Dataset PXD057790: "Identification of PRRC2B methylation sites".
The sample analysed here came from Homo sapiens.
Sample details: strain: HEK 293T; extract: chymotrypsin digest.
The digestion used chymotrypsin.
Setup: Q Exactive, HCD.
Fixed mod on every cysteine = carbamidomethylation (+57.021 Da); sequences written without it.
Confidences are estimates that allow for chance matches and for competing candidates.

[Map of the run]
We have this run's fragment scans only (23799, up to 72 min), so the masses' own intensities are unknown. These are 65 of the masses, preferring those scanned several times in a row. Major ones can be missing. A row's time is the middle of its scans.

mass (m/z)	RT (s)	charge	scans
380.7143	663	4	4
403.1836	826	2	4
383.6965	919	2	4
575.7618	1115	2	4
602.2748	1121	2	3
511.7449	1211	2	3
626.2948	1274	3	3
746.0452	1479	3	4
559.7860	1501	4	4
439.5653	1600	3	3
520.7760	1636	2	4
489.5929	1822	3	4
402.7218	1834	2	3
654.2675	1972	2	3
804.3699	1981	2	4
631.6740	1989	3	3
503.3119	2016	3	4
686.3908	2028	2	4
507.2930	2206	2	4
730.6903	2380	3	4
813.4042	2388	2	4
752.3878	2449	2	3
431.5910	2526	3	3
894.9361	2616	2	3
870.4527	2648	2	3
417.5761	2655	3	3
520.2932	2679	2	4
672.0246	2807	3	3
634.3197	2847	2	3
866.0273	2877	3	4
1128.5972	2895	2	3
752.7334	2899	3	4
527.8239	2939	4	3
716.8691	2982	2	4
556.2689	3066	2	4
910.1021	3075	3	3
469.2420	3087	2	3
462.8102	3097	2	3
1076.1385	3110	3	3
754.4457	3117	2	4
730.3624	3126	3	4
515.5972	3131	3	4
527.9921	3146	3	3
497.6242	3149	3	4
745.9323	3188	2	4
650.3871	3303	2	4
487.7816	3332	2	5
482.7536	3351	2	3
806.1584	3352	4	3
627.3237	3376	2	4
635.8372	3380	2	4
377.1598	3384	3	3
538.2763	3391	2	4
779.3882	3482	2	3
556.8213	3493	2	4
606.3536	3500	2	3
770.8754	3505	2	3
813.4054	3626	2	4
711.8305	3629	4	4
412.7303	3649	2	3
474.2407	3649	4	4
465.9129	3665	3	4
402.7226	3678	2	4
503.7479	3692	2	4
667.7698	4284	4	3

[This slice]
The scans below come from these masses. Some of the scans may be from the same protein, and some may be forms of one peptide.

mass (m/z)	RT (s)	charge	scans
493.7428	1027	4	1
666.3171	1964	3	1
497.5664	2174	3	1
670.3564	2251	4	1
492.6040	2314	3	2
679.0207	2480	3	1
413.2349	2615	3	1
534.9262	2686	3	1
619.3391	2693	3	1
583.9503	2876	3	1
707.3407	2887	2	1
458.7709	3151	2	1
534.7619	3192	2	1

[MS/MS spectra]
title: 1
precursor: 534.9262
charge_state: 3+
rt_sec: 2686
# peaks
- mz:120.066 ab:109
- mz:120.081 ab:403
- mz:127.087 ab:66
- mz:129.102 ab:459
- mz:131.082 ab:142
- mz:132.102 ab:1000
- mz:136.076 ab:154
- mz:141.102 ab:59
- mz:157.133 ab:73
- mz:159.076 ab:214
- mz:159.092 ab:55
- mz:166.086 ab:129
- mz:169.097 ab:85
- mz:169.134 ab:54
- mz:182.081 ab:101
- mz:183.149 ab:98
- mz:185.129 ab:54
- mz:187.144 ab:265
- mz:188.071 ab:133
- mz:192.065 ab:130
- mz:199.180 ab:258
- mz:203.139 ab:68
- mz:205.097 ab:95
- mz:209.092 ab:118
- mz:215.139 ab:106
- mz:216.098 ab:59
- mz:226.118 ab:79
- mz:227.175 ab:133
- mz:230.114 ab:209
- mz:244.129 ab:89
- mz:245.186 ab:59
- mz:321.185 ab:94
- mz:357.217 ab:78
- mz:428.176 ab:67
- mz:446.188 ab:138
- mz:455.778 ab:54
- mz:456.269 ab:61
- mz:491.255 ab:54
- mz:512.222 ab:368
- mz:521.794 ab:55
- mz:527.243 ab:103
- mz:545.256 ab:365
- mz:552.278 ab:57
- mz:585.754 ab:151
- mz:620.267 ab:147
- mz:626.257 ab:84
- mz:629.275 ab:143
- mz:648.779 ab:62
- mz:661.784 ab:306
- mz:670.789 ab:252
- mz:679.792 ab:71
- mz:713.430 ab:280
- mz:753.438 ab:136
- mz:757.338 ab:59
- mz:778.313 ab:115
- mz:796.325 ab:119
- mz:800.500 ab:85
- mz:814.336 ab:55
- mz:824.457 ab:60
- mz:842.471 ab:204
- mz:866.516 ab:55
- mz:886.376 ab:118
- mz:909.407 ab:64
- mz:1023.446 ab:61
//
Proposed peptides: {"DSDKVPDEHFSTLL": 0.99}
Source protein: Protein cholesin (CHLSN, Q9BRJ6)
Annotated peaks:
* 120.081 = immonium F
* 132.102 = y1
* 227.175 = y2-H2O
* 245.186 = y2
* 428.176 = b4-H2O
* 446.188 = b4
* 512.222 = b9^2
* 527.243 = b5-H2O
* 545.256 = b5
* 585.754 = b10^2
* 620.267 = b11-H2O^2
* 626.257 = int. PDEHF
* 629.275 = b11^2
* 670.789 = b12-H2O^2
* 679.792 = b12^2
* 757.338 = b7
* 886.376 = b8
* 1023.446 = b9

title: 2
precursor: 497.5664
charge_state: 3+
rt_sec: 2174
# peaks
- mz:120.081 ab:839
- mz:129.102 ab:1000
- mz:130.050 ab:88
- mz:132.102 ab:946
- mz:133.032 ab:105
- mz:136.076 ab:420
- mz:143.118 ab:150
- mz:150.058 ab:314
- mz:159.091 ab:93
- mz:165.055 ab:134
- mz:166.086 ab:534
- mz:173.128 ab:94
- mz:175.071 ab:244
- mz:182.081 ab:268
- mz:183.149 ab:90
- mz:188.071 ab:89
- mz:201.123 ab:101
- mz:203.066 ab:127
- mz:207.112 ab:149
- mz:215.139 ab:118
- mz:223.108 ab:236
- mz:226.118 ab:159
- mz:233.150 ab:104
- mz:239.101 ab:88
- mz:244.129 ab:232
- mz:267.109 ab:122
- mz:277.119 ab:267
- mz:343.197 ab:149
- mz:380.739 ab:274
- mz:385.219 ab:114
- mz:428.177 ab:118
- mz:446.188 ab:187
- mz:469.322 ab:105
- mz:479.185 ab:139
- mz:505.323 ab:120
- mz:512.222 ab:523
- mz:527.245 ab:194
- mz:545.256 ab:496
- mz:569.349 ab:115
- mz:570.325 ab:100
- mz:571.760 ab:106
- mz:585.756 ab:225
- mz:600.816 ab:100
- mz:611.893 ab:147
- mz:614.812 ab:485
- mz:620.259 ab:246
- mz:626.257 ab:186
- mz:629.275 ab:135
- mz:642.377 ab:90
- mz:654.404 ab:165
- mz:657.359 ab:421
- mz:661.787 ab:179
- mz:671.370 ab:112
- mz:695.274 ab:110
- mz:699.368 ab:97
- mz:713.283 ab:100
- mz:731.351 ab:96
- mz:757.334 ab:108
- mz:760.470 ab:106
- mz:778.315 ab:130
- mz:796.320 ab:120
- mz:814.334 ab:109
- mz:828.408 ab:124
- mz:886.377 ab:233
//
Proposed peptides: {"DSDKVPDEHFSTL isolated at M+1": 0.99}
Source protein: Protein cholesin (CHLSN, Q9BRJ6)
Annotated peaks:
* 120.081 = immonium F
* 132.102 = y1
* 175.071 = a2
* 203.066 = b2
* 215.139 = y2-H2O
* 233.150 = y2
* 343.197 = int. DKV
* 428.177 = b4-H2O
* 446.188 = b4
* 479.185 = int. PDEH
* 512.222 = b9^2
* 527.245 = b5-H2O
* 545.256 = b5
* 585.756 = b10^2
* 626.257 = int. PDEHF
* 629.275 = b11^2
* 757.334 = b7
* 886.377 = b8

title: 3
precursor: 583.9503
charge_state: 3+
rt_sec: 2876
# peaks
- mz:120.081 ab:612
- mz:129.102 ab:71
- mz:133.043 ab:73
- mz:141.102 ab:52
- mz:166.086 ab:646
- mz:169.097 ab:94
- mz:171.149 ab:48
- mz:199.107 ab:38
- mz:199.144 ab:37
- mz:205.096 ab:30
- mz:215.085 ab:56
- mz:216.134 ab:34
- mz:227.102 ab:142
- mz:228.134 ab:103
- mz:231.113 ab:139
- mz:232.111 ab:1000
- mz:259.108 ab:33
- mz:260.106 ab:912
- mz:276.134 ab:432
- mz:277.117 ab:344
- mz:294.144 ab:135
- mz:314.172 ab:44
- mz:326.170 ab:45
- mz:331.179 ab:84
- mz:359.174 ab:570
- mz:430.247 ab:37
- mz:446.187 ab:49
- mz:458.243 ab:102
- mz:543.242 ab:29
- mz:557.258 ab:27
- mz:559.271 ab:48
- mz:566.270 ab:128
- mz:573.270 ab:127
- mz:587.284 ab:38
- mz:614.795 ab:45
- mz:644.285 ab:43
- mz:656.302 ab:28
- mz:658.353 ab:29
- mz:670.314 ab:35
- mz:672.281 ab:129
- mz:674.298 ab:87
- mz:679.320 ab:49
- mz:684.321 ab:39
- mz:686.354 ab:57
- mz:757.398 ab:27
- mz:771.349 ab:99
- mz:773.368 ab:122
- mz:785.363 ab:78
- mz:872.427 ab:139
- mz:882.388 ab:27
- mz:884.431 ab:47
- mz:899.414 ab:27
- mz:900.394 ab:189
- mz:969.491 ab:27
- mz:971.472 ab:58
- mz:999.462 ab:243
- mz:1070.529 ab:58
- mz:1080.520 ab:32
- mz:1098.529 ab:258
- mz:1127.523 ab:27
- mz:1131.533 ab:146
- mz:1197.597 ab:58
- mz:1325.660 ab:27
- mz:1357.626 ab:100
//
Proposed peptides: {"CVVVDISKDDPEVQF": 0.99}
Annotated peaks:
* 120.081 = immonium F
* 133.043 = a1
* 166.086 = y1
* 171.149 = int. VV-CO
* 199.107 = int. PE-CO
* 199.144 = int. VV
* 216.134 = int. SK
* 227.102 = int. PE
* 228.134 = int. VQ
* 232.111 = a2
* 260.106 = b2
* 276.134 = y2-H2O
* 277.117 = y2-NH3
* 294.144 = y2
* 314.172 = int. VVD
* 326.170 = int. PEV
* 331.179 = a3
* 359.174 = b3
* 430.247 = a4
* 446.187 = int. SKDD
* 458.243 = b4
* 566.270 = b10^2
* 573.270 = b5
* 614.795 = b11^2
* 670.314 = b12-H2O^2
* 679.320 = b12^2
* 686.354 = b6
* 1131.533 = b10
* 1357.626 = b12

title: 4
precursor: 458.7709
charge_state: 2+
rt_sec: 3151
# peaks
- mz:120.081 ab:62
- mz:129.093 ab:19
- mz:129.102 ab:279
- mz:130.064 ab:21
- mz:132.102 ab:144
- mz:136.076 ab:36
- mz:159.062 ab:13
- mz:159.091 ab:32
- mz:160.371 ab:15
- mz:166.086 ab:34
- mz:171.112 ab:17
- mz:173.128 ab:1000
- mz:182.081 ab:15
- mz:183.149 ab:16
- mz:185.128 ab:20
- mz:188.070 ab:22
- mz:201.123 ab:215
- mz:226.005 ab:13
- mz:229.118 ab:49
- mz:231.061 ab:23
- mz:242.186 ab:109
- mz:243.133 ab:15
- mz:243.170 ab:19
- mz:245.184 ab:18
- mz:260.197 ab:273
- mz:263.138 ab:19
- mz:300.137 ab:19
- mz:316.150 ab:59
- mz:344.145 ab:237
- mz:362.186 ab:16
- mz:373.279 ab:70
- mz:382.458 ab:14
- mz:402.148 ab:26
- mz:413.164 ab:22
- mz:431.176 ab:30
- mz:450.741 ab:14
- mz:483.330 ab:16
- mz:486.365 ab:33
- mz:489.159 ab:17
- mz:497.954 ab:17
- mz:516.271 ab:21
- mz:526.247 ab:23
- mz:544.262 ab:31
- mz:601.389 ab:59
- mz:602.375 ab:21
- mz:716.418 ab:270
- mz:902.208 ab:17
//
Proposed peptides: {"DDLSLLKL": 0.90, "SLDDIIKL": 0.05}
Another sequence also explains some of the peaks.
Annotated peaks for the leading candidate:
* 132.102 = y1
* 231.061 = b2
* 242.186 = y2-H2O
* 243.170 = y2-NH3
* 260.197 = y2
* 316.150 = a3
* 344.145 = b3
* 373.279 = y3
* 413.164 = b4-H2O
* 431.176 = b4
* 486.365 = y4
* 526.247 = b5-H2O
* 544.262 = b5

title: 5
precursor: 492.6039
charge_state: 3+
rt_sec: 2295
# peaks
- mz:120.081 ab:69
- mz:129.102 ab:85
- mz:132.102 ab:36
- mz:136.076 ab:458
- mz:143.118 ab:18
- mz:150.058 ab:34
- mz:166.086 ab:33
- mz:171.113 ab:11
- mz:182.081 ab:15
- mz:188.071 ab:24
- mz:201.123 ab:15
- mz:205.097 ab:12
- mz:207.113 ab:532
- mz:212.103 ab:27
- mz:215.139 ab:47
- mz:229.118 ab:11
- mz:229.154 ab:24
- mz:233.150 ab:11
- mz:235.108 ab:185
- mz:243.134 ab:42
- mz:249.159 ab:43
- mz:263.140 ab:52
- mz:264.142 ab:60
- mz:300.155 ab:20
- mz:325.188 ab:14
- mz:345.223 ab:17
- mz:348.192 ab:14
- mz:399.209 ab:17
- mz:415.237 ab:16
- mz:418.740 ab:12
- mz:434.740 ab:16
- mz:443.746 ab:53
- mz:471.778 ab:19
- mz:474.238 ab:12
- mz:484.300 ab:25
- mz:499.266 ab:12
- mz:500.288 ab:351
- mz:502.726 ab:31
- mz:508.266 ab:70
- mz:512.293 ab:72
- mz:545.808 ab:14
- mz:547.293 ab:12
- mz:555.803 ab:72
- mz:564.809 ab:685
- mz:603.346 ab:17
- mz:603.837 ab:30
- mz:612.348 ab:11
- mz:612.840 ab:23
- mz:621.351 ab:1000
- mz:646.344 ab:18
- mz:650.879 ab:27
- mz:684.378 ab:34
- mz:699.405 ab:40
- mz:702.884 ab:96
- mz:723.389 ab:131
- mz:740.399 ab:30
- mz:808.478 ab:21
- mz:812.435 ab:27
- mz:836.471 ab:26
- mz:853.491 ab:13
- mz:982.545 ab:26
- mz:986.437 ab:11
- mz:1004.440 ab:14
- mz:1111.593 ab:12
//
Proposed peptides: {"AYLEGLQGRAREL": 0.99}
Source protein: Protein cholesin (CHLSN, Q9BRJ6)
Annotated peaks:
* 132.102 = y1
* 136.076 = immonium Y
* 143.118 = int. GL-CO
* 171.113 = int. GL
* 207.113 = a2
* 235.108 = b2
* 243.134 = y2-H2O
* 300.155 = int. LEG
* 348.192 = b3
* 415.237 = y7^2
* 471.778 = y8^2
* 500.288 = y9^2
* 555.803 = y10-H2O^2
* 564.809 = y10^2
* 612.348 = y11-H2O^2
* 612.840 = y11-NH3^2
* 621.351 = y11^2
* 684.378 = y6-NH3
* 702.884 = y12^2
* 812.435 = y7-NH3
* 982.545 = y9-NH3
* 1111.593 = y10-NH3

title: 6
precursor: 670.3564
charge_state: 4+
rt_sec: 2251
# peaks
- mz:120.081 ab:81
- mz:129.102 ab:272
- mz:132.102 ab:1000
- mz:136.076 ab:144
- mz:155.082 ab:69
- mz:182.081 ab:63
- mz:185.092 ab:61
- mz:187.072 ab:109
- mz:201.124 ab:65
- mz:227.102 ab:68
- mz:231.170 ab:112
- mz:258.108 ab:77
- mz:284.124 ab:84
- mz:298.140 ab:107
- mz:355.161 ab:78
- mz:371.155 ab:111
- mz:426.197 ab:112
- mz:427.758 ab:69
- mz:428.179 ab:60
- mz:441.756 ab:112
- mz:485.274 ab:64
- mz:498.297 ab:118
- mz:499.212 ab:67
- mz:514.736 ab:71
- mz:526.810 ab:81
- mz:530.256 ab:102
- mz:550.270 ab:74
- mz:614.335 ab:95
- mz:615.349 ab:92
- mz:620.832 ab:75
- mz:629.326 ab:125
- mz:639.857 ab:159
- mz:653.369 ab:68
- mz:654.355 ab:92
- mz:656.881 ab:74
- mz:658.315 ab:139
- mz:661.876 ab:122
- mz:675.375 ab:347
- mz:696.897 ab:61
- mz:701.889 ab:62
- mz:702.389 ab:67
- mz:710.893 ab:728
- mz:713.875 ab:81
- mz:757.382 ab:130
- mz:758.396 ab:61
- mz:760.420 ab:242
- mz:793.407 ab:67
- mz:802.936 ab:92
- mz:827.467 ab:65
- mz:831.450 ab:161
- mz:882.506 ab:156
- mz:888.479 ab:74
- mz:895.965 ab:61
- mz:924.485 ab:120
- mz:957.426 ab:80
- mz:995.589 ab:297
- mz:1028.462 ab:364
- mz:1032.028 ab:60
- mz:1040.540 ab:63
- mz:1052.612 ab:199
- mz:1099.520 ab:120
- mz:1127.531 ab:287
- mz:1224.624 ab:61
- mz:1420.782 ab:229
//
Proposed peptides: {"KKASAEGPLLGPEAAPSGEGAGSKGEAVL": 0.99}
Source protein: Protein cholesin (CHLSN, Q9BRJ6)
Annotated peaks:
* 129.102 = b2^2
* 132.102 = y1
* 155.082 = int. GP
* 185.092 = int. PS
* 187.072 = int. EG
* 227.102 = int. PE
* 231.170 = y2
* 258.108 = int. AEG
* 284.124 = int. EGP
* 298.140 = int. PEA
* 355.161 = int. AEGP
* 371.155 = int. PSGE
* 428.179 = int. PSGEG
* 441.756 = b9^2
* 498.297 = b10^2
* 499.212 = int. PSGEGA
* 526.810 = b11^2
* 615.349 = b6
* 639.857 = b13^2
* 654.355 = b7-H2O
* 675.375 = b14^2
* 701.889 = b15-H2O^2
* 702.389 = b15-H2O^2+i
* 710.893 = b15^2
* 760.420 = y8
* 802.936 = b17^2
* 831.450 = y9
* 882.506 = b9
* 888.479 = y10
* 895.965 = b19^2
* 924.485 = b20^2
* 995.589 = b10
* 1032.028 = b23^2
* 1052.612 = b11
* 1224.624 = b27^2
* 1420.782 = b15

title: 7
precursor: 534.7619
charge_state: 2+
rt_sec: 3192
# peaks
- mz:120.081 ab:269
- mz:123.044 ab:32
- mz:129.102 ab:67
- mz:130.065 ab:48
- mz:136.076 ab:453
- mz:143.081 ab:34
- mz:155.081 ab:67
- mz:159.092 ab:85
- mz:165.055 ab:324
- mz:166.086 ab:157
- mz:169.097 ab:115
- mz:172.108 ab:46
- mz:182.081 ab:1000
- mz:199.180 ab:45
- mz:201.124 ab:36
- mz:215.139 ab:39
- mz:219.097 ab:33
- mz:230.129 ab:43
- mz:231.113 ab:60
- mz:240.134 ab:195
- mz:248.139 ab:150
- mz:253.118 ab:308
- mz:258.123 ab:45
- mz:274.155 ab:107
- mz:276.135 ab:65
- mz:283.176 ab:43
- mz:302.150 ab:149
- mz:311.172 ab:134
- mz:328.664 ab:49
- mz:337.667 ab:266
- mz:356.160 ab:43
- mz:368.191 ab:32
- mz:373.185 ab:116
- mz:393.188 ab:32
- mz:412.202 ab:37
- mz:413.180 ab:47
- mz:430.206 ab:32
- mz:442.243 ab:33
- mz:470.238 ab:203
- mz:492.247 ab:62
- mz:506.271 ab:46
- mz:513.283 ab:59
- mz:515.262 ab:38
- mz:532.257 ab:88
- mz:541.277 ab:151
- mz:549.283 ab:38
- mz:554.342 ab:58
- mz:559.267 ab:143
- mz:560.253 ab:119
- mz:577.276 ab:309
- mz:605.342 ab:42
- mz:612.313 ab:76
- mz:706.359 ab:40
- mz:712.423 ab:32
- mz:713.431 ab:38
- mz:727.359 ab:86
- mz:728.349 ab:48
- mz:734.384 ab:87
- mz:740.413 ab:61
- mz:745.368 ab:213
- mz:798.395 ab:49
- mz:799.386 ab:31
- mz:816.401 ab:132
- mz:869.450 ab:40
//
Proposed peptides: {"QFPGFPAAAY": 0.99}
Source protein: RNA-binding protein Musashi homolog 2 (MSI2, Q96DH6)
Annotated peaks:
* 120.081 = immonium F
* 136.076 = immonium Y
* 143.081 = int. AA
* 155.081 = int. PG
* 169.097 = int. PA
* 182.081 = y1
* 240.134 = int. PAA
* 248.139 = a2
* 253.118 = y2
* 258.123 = b2-H2O
* 276.135 = b2
* 302.150 = int. FPG
* 311.172 = int. PAAA
* 356.160 = b3-NH3
* 373.185 = b3
* 412.202 = b4-H2O
* 413.180 = b4-NH3
* 430.206 = b4
* 470.238 = int. PGFPA
* 492.247 = y5
* 541.277 = int. PGFPAA
* 549.283 = a5
* 559.267 = b5-H2O
* 560.253 = b5-NH3
* 577.276 = b5
* 727.359 = b7-H2O
* 728.349 = b7-NH3
* 745.368 = b7
* 798.395 = b8-H2O
* 799.386 = b8-NH3
* 816.401 = b8

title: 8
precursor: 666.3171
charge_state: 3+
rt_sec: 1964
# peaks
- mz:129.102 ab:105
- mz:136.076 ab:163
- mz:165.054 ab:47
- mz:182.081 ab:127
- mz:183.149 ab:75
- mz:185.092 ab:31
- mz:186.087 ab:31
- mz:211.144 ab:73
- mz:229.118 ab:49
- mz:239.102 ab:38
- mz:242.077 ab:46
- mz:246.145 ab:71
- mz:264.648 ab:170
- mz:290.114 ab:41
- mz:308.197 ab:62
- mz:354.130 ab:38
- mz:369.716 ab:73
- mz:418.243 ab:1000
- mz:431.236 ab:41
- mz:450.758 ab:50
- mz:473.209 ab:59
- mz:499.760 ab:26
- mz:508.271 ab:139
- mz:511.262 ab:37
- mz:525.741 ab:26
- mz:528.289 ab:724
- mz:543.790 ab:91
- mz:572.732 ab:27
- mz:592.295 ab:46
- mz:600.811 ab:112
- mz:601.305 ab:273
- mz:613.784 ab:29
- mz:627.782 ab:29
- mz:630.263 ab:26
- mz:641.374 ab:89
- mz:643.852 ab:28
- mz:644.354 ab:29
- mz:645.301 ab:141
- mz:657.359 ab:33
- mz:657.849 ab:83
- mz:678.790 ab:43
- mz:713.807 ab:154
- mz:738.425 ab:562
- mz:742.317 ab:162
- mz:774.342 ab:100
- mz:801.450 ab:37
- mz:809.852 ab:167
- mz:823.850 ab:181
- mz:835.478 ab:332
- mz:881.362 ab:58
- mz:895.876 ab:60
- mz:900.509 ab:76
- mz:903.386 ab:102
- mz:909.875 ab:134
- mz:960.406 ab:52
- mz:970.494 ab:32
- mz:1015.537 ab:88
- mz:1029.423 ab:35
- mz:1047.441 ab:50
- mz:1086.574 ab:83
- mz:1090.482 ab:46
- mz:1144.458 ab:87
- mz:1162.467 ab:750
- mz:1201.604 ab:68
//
Proposed peptides: {"MRELDEEGSDPPLPGRAQ": 0.99}
Source protein: Protein cholesin (CHLSN, Q9BRJ6)
Annotated peaks:
* 183.149 = int. PL-CO
* 211.144 = int. PL
* 229.118 = int. LD
* 264.648 = y5^2
* 308.197 = int. PPL
* 369.716 = y7^2
* 418.243 = y8^2
* 431.236 = y4
* 511.262 = y5-NH3
* 528.289 = y5
* 572.732 = b10-H2O^2
* 630.263 = b11^2
* 641.374 = y6
* 645.301 = b5
* 678.790 = b12^2
* 738.425 = y7
* 774.342 = b6
* 835.478 = y8
* 903.386 = b7
* 960.406 = b8
* 1029.423 = b9-H2O
* 1047.441 = b9
* 1144.458 = b10-H2O
* 1162.467 = b10

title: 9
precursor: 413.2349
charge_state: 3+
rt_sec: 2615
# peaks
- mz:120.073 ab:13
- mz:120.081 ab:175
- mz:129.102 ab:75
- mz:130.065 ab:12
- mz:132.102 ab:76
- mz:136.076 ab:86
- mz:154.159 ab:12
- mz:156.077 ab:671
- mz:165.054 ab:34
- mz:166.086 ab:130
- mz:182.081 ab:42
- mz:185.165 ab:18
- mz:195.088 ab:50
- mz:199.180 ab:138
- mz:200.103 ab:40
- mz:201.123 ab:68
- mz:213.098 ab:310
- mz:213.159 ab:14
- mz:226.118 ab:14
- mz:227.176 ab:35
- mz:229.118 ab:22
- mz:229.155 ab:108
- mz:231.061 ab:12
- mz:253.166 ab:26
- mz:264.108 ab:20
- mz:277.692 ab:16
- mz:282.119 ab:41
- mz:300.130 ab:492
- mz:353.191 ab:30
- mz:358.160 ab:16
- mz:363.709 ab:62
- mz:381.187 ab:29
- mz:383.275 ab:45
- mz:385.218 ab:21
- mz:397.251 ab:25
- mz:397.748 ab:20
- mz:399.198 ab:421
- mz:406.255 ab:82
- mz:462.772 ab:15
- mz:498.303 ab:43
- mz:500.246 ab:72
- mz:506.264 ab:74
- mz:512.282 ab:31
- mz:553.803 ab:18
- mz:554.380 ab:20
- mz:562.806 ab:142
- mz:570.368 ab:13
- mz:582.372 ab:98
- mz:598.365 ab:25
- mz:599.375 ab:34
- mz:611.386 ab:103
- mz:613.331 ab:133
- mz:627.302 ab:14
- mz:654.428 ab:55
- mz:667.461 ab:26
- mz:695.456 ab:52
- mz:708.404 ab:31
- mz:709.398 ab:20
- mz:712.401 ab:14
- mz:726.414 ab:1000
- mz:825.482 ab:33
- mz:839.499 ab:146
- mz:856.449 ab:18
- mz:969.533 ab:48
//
Proposed peptides: {"LLRIDDIVSGH": 0.99}
Source protein: T-complex protein 1 subunit gamma (CCT3, P49368)
Annotated peaks:
* 156.077 = y1
* 185.165 = int. IV-CO
* 195.088 = y2-H2O
* 199.180 = a2
* 200.103 = y4^2
* 201.123 = int. ID-CO
* 213.098 = y2
* 213.159 = int. IV
* 227.176 = b2
* 229.118 = int. ID
* 231.061 = int. DD
* 282.119 = y3-H2O
* 300.130 = y3
* 363.709 = b6^2
* 381.187 = y4-H2O
* 383.275 = b3
* 385.218 = int. RID
* 399.198 = y4
* 498.303 = int. LRID
* 500.246 = int. RIDD
* 506.264 = y9^2
* 512.282 = y5
* 553.803 = y10-H2O^2
* 562.806 = y10^2
* 611.386 = b5
* 708.404 = b6-H2O
* 726.414 = b6
* 839.499 = b7

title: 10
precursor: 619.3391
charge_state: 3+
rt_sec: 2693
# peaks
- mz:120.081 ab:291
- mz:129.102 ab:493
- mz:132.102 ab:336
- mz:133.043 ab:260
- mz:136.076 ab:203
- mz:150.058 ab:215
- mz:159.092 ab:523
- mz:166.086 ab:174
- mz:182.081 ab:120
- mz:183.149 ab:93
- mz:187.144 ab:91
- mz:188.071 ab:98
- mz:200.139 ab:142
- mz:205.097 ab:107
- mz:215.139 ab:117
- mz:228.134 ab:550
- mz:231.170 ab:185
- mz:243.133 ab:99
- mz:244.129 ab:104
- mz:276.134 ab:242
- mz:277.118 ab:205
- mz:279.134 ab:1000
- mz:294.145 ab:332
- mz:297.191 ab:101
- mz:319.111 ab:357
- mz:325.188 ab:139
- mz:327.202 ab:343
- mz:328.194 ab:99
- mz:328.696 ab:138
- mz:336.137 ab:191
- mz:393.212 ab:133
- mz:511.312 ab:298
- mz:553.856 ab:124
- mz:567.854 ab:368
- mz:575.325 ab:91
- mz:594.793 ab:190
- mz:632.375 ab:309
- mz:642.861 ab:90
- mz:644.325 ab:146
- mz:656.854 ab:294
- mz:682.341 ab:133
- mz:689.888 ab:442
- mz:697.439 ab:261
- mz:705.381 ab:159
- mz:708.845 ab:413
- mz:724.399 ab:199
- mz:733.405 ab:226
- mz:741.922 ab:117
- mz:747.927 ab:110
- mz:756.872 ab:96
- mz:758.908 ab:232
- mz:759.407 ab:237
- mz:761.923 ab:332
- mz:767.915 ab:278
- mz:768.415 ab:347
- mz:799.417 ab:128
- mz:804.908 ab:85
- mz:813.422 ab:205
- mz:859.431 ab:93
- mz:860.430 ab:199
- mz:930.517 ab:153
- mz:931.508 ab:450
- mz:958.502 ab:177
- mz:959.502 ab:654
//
Proposed peptides: {"ARVEKIPGGIIEDSCVL": 0.99}
Source protein: T-complex protein 1 subunit gamma (CCT3, P49368)
Annotated peaks:
* 132.102 = y1
* 133.043 = immonium C(cam)
* 231.170 = y2
* 511.312 = b10^2
* 567.854 = b11^2
* 632.375 = b12^2
* 689.888 = b13^2
* 697.439 = b6
* 724.399 = b14-H2O^2
* 733.405 = b14^2
* 804.908 = b15-NH3^2
* 813.422 = b15^2

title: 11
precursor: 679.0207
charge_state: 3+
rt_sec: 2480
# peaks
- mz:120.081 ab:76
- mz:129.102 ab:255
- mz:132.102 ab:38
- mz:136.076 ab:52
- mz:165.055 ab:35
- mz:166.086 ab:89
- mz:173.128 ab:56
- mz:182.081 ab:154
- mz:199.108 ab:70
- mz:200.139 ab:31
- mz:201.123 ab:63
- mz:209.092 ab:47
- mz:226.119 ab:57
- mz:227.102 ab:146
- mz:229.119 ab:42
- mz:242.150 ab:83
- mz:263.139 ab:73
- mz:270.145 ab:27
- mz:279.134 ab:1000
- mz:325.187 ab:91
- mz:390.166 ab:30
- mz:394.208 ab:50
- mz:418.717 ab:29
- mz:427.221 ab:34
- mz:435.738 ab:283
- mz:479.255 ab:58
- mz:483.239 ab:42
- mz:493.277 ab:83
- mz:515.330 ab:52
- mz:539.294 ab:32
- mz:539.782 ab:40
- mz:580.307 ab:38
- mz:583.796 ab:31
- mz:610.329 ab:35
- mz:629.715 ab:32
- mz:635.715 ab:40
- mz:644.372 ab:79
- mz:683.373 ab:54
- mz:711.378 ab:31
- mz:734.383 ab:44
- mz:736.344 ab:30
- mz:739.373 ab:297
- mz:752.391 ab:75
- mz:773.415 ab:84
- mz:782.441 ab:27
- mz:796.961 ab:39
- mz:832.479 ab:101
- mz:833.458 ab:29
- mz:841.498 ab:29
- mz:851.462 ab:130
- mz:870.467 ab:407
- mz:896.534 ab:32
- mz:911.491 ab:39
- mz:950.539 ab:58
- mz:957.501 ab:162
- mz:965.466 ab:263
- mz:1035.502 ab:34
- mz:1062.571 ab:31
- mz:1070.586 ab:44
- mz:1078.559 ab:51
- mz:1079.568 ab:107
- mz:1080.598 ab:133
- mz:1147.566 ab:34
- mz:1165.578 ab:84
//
Proposed peptides: {"RPGLDAEPELSPEEQRVL": 0.99}
Source protein: Protein cholesin (CHLSN, Q9BRJ6)
Annotated peaks:
* 132.102 = y1
* 418.717 = b8^2
* 427.221 = y7-NH3^2
* 435.738 = y7^2
* 479.255 = y8^2
* 483.239 = b9^2
* 515.330 = y4
* 539.294 = b5
* 539.782 = b10^2
* 610.329 = b6
* 644.372 = y5
* 711.378 = a7
* 739.373 = b7
* 773.415 = y6
* 870.467 = y7
* 957.501 = y8
* 965.466 = b9
* 1070.586 = y9
* 1078.559 = b10
* 1147.566 = b11-H2O
* 1165.578 = b11

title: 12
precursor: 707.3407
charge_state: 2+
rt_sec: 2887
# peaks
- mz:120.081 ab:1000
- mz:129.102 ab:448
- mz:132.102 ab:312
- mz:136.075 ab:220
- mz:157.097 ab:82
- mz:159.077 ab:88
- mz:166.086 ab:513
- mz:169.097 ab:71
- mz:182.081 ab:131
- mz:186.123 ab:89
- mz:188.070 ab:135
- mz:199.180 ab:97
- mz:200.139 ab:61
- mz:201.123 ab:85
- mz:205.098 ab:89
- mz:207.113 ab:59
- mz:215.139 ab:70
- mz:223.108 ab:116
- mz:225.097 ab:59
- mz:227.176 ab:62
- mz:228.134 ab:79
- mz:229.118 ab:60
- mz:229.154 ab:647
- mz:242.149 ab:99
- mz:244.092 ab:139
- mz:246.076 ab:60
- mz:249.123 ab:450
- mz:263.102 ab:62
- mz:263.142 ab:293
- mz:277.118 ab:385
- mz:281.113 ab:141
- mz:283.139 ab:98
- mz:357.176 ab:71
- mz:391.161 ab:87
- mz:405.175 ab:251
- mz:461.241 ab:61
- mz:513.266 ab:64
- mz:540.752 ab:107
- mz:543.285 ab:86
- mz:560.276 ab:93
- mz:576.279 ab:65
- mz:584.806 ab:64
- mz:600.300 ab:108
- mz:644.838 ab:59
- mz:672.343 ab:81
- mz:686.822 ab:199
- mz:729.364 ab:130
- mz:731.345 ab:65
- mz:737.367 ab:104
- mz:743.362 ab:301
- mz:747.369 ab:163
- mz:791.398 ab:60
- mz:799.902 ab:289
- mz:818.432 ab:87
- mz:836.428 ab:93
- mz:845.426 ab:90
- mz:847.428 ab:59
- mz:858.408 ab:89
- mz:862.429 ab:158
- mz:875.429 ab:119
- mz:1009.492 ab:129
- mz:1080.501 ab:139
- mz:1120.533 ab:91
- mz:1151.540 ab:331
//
Proposed peptides: {"FEQFGKVEDAML": 0.99}
Source protein: RNA-binding protein Musashi homolog 2 (MSI2, Q96DH6)
Annotated peaks:
* 120.081 = immonium F
* 132.102 = y1
* 186.123 = int. GK
* 201.123 = int. VE-CO
* 205.098 = int. FG
* 229.118 = int. VE
* 249.123 = a2
* 263.142 = y2
* 277.118 = b2
* 405.175 = b3
* 540.752 = b9^2
* 560.276 = y10-H2O^2
* 576.279 = b10^2
* 737.367 = b6
* 818.432 = b7-H2O
* 836.428 = b7
* 862.429 = y8
* 1009.492 = y9
* 1080.501 = b9
* 1120.533 = y10-NH3
* 1151.540 = b10

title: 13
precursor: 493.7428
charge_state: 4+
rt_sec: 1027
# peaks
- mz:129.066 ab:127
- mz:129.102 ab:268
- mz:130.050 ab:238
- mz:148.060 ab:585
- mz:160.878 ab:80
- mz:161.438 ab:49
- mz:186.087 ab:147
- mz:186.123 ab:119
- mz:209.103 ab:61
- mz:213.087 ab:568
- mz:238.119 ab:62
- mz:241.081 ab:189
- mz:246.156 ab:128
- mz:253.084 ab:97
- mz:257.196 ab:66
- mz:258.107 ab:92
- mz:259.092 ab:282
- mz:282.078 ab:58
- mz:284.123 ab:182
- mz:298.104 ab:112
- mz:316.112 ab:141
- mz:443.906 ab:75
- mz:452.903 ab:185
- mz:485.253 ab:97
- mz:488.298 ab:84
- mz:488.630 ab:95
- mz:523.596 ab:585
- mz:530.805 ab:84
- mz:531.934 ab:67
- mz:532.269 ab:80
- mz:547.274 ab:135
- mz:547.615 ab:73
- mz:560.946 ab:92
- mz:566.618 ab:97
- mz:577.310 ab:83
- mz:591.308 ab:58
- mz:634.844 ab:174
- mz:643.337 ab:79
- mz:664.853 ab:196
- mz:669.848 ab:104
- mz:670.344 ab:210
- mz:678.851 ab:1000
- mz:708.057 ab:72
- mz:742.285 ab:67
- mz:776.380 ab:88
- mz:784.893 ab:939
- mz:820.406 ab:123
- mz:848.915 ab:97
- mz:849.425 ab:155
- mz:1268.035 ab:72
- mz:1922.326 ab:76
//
Proposed peptides: {"KKKGDDQSRQGGAPDAGQE": 0.90}
Source protein: T-complex protein 1 subunit gamma (CCT3, P49368)
Annotated peaks:
* 129.066 = int. GA
* 129.102 = b2^2
* 130.050 = y1-H2O
* 148.060 = y1
* 186.087 = int. QG
* 186.123 = int. KG
* 213.087 = int. PD
* 257.196 = b2
* 258.107 = y2-H2O
* 259.092 = y2-NH3
* 284.123 = int. APD
* 316.112 = y3-NH3
* 452.903 = b13^3
* 485.253 = b14^3
* 523.596 = b15^3
* 547.274 = b16^3
* 577.310 = b10-H2O^2
* 643.337 = b12^2
* 669.848 = b13-H2O^2
* 670.344 = b13-NH3^2
* 678.851 = b13^2
* 776.380 = b15-NH3^2
* 784.893 = b15^2
* 820.406 = b16^2
* 848.915 = b17^2

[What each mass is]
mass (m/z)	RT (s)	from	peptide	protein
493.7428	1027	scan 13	KKKGDDQSRQGGAPDAGQE	CCT3
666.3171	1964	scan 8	MRELDEEGSDPPLPGRAQ	CHLSN
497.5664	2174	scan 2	DSDKVPDEHFSTL isolated at M+1	CHLSN
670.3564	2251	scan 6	KKASAEGPLLGPEAAPSGEGAGSKGEAVL	CHLSN
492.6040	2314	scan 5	AYLEGLQGRAREL	CHLSN
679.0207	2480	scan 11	RPGLDAEPELSPEEQRVL	CHLSN
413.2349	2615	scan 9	LLRIDDIVSGH	CCT3
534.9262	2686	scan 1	DSDKVPDEHFSTLL	CHLSN
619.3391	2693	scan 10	ARVEKIPGGIIEDSCVL	CCT3
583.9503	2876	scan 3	CVVVDISKDDPEVQF	-
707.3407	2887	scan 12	FEQFGKVEDAML	MSI2
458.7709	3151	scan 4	DDLSLLKL	-
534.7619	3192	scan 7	QFPGFPAAAY	MSI2

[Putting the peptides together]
- Scans 1, 2, 5, 6, 8 and 11: 6 peptides of Protein cholesin (CHLSN, Q9BRJ6). These scans cover residues 20-66, 132-158 and 167-184 of its 194 residues.
- Scans 7 and 12: 2 peptides of RNA-binding protein Musashi homolog 2 (MSI2, Q96DH6). These scans cover residues 130-141 and 240-249 of its 328 residues.
- Scans 9, 10 and 13: 3 peptides of T-complex protein 1 subunit gamma (CCT3, P49368). These scans cover residues 199-215 and 516-545 of its 545 residues.